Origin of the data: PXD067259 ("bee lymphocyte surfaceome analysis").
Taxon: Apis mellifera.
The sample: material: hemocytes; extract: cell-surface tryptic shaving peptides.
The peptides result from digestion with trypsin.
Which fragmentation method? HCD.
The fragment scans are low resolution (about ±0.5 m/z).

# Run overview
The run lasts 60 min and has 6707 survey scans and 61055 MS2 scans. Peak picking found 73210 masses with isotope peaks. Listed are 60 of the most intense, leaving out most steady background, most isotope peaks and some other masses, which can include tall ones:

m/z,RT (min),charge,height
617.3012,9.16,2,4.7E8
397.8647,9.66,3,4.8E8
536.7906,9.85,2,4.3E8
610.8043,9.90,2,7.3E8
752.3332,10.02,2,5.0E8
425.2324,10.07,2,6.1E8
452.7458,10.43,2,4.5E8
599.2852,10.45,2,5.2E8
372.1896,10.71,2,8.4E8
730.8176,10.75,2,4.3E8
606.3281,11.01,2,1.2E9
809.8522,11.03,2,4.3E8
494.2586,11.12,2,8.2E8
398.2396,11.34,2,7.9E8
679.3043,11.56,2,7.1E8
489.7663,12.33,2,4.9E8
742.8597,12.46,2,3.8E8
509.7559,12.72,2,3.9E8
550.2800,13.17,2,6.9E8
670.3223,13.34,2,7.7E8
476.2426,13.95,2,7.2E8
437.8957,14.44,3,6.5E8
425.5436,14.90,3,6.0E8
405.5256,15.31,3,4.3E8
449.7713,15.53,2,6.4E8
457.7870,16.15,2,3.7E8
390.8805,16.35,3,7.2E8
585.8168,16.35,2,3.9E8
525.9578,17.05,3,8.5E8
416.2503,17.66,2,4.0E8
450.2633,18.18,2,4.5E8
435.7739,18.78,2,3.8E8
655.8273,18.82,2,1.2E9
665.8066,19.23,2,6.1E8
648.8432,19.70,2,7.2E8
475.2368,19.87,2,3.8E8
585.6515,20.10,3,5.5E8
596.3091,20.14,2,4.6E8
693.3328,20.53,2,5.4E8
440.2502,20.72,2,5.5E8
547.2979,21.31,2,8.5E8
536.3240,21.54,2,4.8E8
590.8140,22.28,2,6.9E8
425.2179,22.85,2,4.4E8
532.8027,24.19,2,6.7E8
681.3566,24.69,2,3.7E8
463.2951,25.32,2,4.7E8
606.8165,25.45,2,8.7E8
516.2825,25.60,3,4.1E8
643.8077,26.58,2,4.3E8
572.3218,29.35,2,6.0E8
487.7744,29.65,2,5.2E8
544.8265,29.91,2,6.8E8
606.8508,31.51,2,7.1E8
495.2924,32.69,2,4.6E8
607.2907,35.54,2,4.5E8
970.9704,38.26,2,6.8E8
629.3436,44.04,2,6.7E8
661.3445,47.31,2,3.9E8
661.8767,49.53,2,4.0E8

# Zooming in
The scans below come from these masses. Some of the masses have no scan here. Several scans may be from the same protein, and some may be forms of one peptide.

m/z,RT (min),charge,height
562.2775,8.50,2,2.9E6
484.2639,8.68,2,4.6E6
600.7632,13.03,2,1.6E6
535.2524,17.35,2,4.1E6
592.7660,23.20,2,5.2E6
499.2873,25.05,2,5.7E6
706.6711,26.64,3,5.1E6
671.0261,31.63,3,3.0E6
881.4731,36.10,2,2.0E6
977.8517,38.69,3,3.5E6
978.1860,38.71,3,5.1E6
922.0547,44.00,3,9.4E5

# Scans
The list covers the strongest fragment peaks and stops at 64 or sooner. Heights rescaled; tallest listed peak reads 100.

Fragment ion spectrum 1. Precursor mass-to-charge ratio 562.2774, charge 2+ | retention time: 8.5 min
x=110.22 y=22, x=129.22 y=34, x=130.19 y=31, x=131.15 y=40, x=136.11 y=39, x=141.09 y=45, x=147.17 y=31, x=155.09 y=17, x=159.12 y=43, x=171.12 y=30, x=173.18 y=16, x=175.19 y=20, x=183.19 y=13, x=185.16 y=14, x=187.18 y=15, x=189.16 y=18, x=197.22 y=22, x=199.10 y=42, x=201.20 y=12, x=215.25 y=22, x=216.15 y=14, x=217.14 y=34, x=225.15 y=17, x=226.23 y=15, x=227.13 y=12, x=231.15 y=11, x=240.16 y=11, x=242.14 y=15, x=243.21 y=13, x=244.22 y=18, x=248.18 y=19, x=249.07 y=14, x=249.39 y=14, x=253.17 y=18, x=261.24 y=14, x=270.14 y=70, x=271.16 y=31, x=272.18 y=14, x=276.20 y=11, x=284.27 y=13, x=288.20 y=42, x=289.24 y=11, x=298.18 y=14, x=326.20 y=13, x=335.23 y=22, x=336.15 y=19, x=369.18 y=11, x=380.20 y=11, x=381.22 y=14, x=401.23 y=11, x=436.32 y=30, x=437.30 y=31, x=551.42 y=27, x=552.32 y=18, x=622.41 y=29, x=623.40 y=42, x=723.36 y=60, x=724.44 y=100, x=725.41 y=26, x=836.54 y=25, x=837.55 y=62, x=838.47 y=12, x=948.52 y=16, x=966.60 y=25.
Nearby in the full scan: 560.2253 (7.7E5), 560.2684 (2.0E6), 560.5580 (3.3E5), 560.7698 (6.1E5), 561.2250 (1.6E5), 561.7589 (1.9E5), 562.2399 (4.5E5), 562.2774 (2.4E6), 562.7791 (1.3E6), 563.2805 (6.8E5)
Ranked matches:
  ASELTADTSTK [99%]
From: Laminin subunit beta-2 (LOC726736, A0A7M7H5U2)
Peak annotations: 147.17: y1; 248.18: y2; 335.23: y3; 436.32: y4; 551.42: y5; 276.20: y5(2+); 622.41: y6; 723.36: y7; 836.54: y8; 159.12: b2; 288.20: b3; 401.23: b4; 129.22: y1-H2O; 231.15: y2-NH3; 948.52: y9-NH3; 141.09: b2-H2O; 270.14: b3-H2O; 131.15: a2

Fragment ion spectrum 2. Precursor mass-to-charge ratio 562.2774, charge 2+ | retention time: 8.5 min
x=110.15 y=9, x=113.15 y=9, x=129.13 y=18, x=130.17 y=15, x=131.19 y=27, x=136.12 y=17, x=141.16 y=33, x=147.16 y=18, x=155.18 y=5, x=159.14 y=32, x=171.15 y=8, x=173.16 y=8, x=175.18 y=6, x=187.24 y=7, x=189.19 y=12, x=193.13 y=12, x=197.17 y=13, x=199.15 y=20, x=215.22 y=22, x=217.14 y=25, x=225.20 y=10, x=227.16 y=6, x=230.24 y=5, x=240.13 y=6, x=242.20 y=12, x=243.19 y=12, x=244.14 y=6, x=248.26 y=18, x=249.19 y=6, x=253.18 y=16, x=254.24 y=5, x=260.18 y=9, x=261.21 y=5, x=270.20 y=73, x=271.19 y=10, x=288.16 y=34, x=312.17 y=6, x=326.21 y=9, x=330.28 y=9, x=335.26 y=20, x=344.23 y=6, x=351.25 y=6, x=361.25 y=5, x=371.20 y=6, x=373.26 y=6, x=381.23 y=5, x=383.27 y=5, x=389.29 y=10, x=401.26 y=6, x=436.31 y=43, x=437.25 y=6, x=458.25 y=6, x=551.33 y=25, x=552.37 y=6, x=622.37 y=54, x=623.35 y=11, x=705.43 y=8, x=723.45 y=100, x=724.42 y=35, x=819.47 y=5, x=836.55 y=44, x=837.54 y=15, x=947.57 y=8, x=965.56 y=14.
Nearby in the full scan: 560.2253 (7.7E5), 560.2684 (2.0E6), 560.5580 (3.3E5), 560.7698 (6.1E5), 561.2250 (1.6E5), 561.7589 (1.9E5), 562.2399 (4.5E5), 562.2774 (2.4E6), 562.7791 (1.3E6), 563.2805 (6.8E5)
Same precursor as scan 1 and at about the same time. Shared peaks include scan 1's y1, y2, y3, y4, y5, y6, y7 and y8.
Ranked matches:
  ASELTADTSTK [99%]
From: Laminin subunit beta-2 (LOC726736, A0A7M7H5U2)
Peak annotations: 147.16: y1; 248.26: y2; 335.26: y3; 436.31: y4; 551.33: y5; 622.37: y6; 723.45: y7; 836.55: y8; 965.56: y9; 159.14: b2; 288.16: b3; 401.26: b4; 129.13: y1-H2O; 230.24: y2-H2O; 705.43: y7-H2O; 819.47: y8-NH3; 947.57: y9-H2O; 141.16: b2-H2O; 270.20: b3-H2O; 383.27: b4-H2O; 131.19: a2; 260.18: a3; 373.26: a4; 437.25: y4 13C; 552.37: y5 13C; 623.35: y6 13C; 724.42: y7 13C; 837.54: y8 13C

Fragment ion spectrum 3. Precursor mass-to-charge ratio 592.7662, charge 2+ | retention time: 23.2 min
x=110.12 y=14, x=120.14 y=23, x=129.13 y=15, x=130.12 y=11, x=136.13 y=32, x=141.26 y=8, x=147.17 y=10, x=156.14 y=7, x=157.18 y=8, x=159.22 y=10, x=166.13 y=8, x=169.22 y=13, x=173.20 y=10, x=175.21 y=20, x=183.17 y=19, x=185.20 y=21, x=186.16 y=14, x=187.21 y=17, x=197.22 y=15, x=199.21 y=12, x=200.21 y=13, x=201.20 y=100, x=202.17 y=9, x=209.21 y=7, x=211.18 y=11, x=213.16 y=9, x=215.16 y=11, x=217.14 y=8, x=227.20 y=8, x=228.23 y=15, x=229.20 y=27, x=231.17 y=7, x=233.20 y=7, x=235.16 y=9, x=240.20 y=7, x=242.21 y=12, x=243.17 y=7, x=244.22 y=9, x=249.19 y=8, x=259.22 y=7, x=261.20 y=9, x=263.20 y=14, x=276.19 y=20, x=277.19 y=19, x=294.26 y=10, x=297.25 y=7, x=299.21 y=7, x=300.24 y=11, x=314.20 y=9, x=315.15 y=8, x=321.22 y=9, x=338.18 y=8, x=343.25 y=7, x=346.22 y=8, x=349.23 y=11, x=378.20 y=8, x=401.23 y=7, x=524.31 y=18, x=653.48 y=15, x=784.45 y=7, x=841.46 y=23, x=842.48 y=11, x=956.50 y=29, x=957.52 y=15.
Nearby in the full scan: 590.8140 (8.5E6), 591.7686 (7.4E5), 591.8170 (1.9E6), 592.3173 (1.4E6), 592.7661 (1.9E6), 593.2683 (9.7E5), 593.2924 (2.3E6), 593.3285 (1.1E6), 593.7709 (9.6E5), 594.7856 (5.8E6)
Ranked matches:
  DLDGMESVYR [99%]
From: Laminin subunit beta-2 (LOC726736, A0A7M7H5U2)
Peak annotations: 175.21: y1; 338.18: y2; 524.31: y4; 653.48: y5; 784.45: y6; 841.46: y7; 956.50: y8; 229.20: b2; 401.23: b4; 157.18: y1-H2O; 321.22: y2-NH3; 211.18: b2-H2O; 201.20: a2; 136.13: imm Y; 842.48: y7 13C; 957.52: y8 13C

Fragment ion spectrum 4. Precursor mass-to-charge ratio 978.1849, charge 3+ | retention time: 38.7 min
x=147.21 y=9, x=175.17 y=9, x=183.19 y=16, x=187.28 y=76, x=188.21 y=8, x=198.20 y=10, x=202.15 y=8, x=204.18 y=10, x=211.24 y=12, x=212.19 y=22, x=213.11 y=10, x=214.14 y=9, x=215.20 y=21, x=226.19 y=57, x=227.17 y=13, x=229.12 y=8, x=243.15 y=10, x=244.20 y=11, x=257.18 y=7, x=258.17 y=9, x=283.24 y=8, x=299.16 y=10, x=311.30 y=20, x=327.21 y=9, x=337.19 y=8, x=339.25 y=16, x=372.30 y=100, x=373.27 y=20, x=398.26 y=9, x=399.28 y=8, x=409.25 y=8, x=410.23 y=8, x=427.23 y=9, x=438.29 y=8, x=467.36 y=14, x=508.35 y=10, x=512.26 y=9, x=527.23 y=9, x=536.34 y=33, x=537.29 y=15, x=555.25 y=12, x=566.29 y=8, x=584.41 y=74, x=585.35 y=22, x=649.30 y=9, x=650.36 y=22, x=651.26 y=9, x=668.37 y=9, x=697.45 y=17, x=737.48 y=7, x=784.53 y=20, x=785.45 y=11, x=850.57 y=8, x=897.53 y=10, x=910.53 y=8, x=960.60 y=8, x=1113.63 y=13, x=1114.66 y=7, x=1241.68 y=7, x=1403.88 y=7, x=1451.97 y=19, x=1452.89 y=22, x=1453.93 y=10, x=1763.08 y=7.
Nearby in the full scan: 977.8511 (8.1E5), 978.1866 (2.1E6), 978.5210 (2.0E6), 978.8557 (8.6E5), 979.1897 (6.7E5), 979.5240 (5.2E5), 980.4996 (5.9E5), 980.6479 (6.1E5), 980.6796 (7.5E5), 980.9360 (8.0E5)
Ranked matches:
  TISNNQTSVPKPNVPIQSEISIPDPQK picked at isotope +1 [75%]
  TISNNQTSVPKPN(deam)VPIQSEISIPDPQK [10%]
  something else [15%]
From: Partner of Y14 and mago (410103, A0A7M7G907)
Peak annotations (best match): 147.21: y1; 372.30: y3; 244.20: y4(2+); 584.41: y5; 697.45: y6; 784.53: y7; 897.53: y8; 1113.63: y10; 1241.68: y11; 1451.97: y13; 215.20: b2; 257.18: y2-H2O; 258.17: y2-NH3; 566.29: y5-H2O; 198.20: b2-NH3; 398.26: b4-H2O; 512.26: b5-H2O; 187.28: a2; 373.27: y3 13C; 585.35: y5 13C; 785.45: y7 13C; 1114.66: y10 13C

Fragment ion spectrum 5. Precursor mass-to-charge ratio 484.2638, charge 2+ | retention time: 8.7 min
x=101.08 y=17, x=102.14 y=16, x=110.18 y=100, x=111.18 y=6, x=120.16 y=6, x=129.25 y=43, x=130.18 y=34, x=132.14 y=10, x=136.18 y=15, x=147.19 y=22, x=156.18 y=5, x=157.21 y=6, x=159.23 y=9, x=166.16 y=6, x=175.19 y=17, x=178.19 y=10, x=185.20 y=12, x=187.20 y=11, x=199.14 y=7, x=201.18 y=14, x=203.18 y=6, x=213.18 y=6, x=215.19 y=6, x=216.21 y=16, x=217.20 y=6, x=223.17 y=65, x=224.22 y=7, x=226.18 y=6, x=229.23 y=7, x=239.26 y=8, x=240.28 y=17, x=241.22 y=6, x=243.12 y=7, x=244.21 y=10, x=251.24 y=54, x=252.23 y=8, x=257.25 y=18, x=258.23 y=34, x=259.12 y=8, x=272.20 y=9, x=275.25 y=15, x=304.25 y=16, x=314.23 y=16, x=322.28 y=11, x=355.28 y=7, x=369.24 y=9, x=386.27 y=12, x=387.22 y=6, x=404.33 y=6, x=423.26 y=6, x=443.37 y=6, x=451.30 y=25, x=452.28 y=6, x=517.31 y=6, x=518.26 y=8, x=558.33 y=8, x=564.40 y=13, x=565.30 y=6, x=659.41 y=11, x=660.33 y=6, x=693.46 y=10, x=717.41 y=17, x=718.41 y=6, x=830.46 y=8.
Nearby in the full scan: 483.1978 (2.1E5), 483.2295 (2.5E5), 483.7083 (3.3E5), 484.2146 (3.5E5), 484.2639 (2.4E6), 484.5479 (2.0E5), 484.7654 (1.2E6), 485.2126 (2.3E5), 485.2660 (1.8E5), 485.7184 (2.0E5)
Ranked matches:
  HLAEIEQK [99%]
From: Laminin subunit beta-2 (LOC726736, A0A7M7H5U2)
Peak annotations: 147.19: y1; 275.25: y2; 404.33: y3; 517.31: y4; 717.41: y6; 830.46: y7; 251.24: b2; 322.28: b3; 451.30: b4; 564.40: b5; 693.46: b6; 129.25: y1-H2O; 257.25: y2-H2O; 258.23: y2-NH3; 386.27: y3-H2O; 304.25: b3-H2O; 223.17: a2; 423.26: a4; 452.28: b4 13C; 565.30: b5 13C; 718.41: y6 13C

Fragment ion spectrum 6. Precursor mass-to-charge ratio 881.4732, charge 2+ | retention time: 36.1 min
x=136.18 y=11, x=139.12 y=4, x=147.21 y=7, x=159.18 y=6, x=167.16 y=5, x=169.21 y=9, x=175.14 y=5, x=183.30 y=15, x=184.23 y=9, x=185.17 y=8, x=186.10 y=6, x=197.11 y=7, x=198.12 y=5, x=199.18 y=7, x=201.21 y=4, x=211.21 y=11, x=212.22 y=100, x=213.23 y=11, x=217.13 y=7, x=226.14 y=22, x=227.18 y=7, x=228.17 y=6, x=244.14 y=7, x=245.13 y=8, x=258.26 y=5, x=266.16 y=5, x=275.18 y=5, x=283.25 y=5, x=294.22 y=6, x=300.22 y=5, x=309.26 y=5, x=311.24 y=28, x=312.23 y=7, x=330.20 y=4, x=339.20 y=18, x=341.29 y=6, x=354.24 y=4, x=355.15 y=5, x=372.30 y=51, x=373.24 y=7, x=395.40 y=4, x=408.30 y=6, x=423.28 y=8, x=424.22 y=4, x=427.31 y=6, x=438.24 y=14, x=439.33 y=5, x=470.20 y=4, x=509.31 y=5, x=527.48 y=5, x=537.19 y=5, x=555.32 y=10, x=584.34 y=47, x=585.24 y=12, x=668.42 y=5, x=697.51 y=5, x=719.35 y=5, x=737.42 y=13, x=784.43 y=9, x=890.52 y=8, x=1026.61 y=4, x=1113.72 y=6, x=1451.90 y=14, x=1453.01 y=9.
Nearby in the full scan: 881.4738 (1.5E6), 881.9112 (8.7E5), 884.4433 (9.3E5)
Ranked matches:
  PNVPIQSEISIPDPQK [99%]
From: Partner of Y14 and mago (410103, A0A7M7G907)
Peak annotations: 147.21: y1; 275.18: y2; 372.30: y3; 584.34: y5; 697.51: y6; 784.43: y7; 1026.61: y9; 1113.72: y10; 1451.90: y13; 212.22: b2; 311.24: b3; 408.30: b4; 258.26: y2-NH3; 354.24: y3-H2O; 470.20: y4-NH3; 294.22: b3-NH3; 719.35: b7-NH3; 283.25: a3; 373.24: y3 13C; 585.24: y5 13C; 1453.01: y13 13C

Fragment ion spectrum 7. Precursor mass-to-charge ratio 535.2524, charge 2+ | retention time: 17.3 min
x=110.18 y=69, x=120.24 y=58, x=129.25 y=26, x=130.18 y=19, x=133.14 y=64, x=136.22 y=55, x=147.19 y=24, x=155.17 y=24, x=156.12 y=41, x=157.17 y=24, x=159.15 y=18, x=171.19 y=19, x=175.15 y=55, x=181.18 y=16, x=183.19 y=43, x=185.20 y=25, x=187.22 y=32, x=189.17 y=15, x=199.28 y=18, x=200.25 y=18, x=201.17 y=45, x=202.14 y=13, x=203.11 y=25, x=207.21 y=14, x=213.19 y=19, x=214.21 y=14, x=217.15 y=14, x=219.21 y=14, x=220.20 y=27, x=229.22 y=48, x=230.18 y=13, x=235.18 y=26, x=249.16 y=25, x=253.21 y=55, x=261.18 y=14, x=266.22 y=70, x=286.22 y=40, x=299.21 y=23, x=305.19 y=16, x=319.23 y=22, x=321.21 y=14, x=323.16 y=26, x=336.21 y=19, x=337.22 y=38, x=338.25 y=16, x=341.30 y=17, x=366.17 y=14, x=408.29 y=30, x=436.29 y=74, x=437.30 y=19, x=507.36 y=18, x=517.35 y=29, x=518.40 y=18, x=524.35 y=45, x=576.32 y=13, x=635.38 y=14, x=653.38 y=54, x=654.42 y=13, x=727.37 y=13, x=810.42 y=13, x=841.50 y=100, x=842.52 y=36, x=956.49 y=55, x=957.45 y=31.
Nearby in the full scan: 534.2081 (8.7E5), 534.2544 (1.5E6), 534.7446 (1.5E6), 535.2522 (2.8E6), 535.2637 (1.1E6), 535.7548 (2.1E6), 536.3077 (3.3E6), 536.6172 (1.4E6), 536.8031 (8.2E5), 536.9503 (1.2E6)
Against scan 3, the neutral mass is about 115.03 Da lighter. The peaks in common include scan 3's y1, y2, y4, y5, y7 and y8. Shifted by that mass: scan 3's b4 to 286.22 (b3 here).
Ranked matches:
  LDGMESVYR [99%]
From: Laminin subunit beta-2 (LOC726736, A0A7M7H5U2)
Peak annotations: 175.15: y1; 338.25: y2; 437.30: y3; 524.35: y4; 653.38: y5; 841.50: y7; 956.49: y8; 229.22: b2; 286.22: b3; 321.21: y2-NH3; 507.36: y4-NH3; 635.38: y5-H2O; 201.17: a2; 136.22: imm Y; 654.42: y5 13C; 842.52: y7 13C; 957.45: y8 13C

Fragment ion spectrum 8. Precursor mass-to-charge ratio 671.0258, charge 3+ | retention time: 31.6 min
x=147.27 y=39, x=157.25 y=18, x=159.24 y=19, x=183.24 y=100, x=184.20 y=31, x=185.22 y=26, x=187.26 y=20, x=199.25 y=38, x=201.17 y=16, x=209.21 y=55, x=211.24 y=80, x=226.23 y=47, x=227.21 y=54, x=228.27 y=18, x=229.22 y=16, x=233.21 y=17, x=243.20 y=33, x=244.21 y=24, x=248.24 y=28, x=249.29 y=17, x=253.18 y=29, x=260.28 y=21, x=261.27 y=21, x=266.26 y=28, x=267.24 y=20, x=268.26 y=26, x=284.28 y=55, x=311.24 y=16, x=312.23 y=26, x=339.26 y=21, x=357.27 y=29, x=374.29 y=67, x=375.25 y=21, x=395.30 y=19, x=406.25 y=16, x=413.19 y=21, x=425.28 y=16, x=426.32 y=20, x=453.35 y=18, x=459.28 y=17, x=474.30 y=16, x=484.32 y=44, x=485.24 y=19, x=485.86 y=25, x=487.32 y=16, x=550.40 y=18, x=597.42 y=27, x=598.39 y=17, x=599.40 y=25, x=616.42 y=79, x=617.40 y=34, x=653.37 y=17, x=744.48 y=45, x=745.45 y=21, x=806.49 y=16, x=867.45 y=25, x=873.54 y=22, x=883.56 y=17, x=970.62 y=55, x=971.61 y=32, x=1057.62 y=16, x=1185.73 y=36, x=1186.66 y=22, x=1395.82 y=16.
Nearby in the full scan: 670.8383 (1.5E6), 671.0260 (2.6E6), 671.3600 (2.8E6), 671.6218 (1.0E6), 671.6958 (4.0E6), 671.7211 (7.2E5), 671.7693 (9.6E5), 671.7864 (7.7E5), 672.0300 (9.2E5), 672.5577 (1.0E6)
Ranked matches:
  NKPIYPIGASPEFIAEHK [99%]
From: Partner of Y14 and mago (410103, A0A7M7G907)
Peak annotations: 147.27: y1; 284.28: y2; 413.19: y3; 484.32: y4; 597.42: y5; 744.48: y6; 873.54: y7; 970.62: y8; 485.86: y8(2+); 1057.62: y9; 1185.73: y11; 1395.82: y13; 243.20: b2; 453.35: b4; 227.21: b4(2+); 616.42: b5; 357.27: b6(2+); 883.56: b8; 266.26: y2-H2O; 395.30: y3-H2O; 226.23: b2-NH3; 599.40: b5-NH3; 312.23: a3; 485.24: y4 13C; 617.40: b5 13C; 745.45: y6 13C; 971.61: y8 13C; 1186.66: y11 13C

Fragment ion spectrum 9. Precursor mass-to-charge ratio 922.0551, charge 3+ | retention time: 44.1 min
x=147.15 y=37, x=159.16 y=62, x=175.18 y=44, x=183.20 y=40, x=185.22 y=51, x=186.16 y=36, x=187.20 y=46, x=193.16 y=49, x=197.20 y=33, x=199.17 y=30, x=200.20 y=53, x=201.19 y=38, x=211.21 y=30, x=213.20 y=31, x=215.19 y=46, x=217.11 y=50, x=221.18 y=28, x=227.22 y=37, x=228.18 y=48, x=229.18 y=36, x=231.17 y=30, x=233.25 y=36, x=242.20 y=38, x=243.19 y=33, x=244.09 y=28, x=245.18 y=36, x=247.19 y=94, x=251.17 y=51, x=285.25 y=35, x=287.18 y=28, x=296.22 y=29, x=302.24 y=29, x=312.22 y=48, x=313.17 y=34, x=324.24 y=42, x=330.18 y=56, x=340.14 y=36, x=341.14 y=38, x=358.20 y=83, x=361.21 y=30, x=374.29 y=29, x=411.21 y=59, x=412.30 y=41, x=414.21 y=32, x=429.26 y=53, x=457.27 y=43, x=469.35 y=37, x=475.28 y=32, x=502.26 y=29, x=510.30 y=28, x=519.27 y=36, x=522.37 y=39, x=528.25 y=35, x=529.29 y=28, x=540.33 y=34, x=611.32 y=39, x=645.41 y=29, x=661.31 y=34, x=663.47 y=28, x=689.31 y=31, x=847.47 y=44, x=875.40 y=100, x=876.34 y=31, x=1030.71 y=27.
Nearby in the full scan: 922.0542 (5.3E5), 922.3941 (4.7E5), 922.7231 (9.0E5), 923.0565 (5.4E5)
Ranked matches: no reliable match

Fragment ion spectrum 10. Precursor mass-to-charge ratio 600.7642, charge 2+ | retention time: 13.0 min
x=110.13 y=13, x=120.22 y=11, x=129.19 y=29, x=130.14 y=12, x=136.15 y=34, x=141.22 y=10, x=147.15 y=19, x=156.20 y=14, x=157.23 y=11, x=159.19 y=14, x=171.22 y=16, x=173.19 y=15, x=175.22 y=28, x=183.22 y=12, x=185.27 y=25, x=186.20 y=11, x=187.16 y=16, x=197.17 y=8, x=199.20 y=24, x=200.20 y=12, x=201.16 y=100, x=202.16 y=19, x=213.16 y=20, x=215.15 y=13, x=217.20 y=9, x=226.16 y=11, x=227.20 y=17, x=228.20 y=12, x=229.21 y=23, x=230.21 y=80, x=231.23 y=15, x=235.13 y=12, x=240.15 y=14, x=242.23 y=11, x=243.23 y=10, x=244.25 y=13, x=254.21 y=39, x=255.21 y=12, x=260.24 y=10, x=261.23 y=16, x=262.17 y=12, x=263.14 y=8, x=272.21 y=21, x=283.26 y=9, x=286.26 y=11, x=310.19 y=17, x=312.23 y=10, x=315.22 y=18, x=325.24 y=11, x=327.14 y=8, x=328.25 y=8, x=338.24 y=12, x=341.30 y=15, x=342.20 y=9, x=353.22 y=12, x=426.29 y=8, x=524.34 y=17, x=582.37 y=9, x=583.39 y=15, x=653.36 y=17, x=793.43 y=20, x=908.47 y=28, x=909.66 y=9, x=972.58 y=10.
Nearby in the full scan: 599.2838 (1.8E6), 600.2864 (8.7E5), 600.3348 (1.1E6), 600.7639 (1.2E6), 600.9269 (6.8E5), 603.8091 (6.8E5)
Relative to scan 3, this peptide measures about 16.00 Da heavier. The peaks in common include that scan's b2, y1, y2, y4 and y5. Shifted by that mass: that scan's y8 to 972.58.
Ranked matches:
  DLDGM(ox)ESVYR [98%]
From: Laminin subunit beta-2 (LOC726736, A0A7M7H5U2)
Peak annotations: 175.22: y1; 338.24: y2; 524.34: y4; 653.36: y5; 972.58: y8; 229.21: b2; 201.16: a2; 136.15: imm Y

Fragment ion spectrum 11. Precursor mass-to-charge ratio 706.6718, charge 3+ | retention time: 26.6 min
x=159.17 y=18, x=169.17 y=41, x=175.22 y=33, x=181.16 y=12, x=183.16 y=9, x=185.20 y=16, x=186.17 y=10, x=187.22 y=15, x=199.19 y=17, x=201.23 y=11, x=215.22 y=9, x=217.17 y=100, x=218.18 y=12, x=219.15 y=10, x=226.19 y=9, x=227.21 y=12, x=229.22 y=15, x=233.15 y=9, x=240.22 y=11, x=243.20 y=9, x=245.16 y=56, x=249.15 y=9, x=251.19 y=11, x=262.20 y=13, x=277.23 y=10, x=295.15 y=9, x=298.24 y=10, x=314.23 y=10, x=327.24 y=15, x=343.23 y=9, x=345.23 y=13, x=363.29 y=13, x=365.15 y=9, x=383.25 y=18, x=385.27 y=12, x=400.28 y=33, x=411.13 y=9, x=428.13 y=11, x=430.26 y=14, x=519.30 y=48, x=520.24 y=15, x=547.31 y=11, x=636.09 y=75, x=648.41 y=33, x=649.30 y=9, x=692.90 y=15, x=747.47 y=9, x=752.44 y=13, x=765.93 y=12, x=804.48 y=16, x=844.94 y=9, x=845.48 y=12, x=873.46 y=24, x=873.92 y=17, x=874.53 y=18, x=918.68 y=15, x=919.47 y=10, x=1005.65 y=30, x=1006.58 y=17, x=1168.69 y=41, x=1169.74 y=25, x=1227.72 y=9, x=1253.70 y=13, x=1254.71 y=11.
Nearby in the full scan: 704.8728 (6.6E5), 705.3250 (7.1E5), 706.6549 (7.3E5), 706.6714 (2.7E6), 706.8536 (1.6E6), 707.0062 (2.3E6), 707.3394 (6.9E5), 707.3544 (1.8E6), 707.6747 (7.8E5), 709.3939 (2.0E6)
Ranked matches:
  DEQGGTFIPASQRPDGTWR [90%]
From: Partner of Y14 and mago (410103, A0A7M7G907)
Peak annotations: 175.22: y1; 181.16: y2(2+); 519.30: y4; 636.09: y11(2+); 765.93: y13(2+); 844.94: y15(2+); 873.46: y16(2+); 245.16: b2; 430.26: b4; 343.23: y2-H2O; 227.21: b2-H2O; 217.17: a2; 345.23: a3; 159.17: imm W; 520.24: y4 13C

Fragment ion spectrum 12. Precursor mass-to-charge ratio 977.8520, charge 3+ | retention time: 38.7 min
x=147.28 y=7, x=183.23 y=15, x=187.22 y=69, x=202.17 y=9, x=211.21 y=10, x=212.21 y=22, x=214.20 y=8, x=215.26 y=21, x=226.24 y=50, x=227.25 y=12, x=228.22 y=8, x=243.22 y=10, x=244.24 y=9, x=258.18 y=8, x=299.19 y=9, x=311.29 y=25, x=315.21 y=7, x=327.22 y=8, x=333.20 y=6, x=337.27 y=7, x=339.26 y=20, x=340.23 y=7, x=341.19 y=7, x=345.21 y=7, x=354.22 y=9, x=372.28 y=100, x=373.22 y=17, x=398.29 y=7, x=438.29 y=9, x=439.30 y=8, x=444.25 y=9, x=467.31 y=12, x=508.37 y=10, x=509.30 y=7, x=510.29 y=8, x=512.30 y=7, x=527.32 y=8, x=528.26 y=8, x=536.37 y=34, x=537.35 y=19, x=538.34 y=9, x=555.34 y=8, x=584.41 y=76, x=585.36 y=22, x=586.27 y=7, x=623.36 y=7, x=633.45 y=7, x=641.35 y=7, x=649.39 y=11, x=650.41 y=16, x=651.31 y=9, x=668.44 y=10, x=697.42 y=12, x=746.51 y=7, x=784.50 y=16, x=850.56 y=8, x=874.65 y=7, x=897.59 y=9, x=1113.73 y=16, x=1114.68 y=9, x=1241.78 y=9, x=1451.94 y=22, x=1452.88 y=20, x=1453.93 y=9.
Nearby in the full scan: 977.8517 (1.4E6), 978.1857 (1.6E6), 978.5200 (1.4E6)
Against scan 6, the neutral mass is about 1169.60 Da heavier. Recurring here: scan 6's y1, y3, y5, y6, y7, y10 and y13.
Ranked matches:
  TISNNQTSVPKPNVPIQSEISIPDPQK [90%]
From: Partner of Y14 and mago (410103, A0A7M7G907)
Peak annotations: 147.28: y1; 372.28: y3; 584.41: y5; 697.42: y6; 784.50: y7; 897.59: y8; 1113.73: y10; 1241.78: y11; 1451.94: y13; 215.26: b2; 258.18: y2-NH3; 354.22: y3-H2O; 398.29: b4-H2O; 512.30: b5-H2O; 641.35: b6-NH3; 187.22: a2; 373.22: y3 13C; 585.36: y5 13C; 1114.68: y10 13C; 1452.88: y13 13C

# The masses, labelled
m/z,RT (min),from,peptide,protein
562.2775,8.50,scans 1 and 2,ASELTADTSTK,Laminin subunit beta-2 (A0A7M7H5U2)
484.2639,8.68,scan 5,HLAEIEQK,Laminin subunit beta-2 (A0A7M7H5U2)
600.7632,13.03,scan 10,DLDGM(ox)ESVYR,Laminin subunit beta-2 (A0A7M7H5U2)
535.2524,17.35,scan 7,LDGMESVYR,Laminin subunit beta-2 (A0A7M7H5U2)
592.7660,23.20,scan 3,DLDGMESVYR,Laminin subunit beta-2 (A0A7M7H5U2)
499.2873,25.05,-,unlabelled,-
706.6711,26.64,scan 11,DEQGGTFIPASQRPDGTWR,Partner of Y14 and mago (A0A7M7G907)
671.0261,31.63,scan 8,NKPIYPIGASPEFIAEHK,Partner of Y14 and mago (A0A7M7G907)
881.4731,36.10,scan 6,PNVPIQSEISIPDPQK,Partner of Y14 and mago (A0A7M7G907)
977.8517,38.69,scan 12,TISNNQTSVPKPNVPIQSEISIPDPQK,Partner of Y14 and mago (A0A7M7G907)
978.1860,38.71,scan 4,TISNNQTSVPKPNVPIQSEISIPDPQK picked at isotope +1 (uncertain),Partner of Y14 and mago (A0A7M7G907)
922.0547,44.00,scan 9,unlabelled,-

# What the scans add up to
- Scans 1, 2, 3, 5, 7 and 10: 4 peptides of Laminin subunit beta-2 (LOC726736, A0A7M7H5U2). These scans cover residues 1740-1750, 1753-1762 and 1785-1792 of its 1801 residues.
- Scans 4, 6, 8, 11 and 12: 4 peptides of Partner of Y14 and mago (410103, A0A7M7G907). These scans cover residues 8-26, 53-70 and 139-165 of its 217 residues.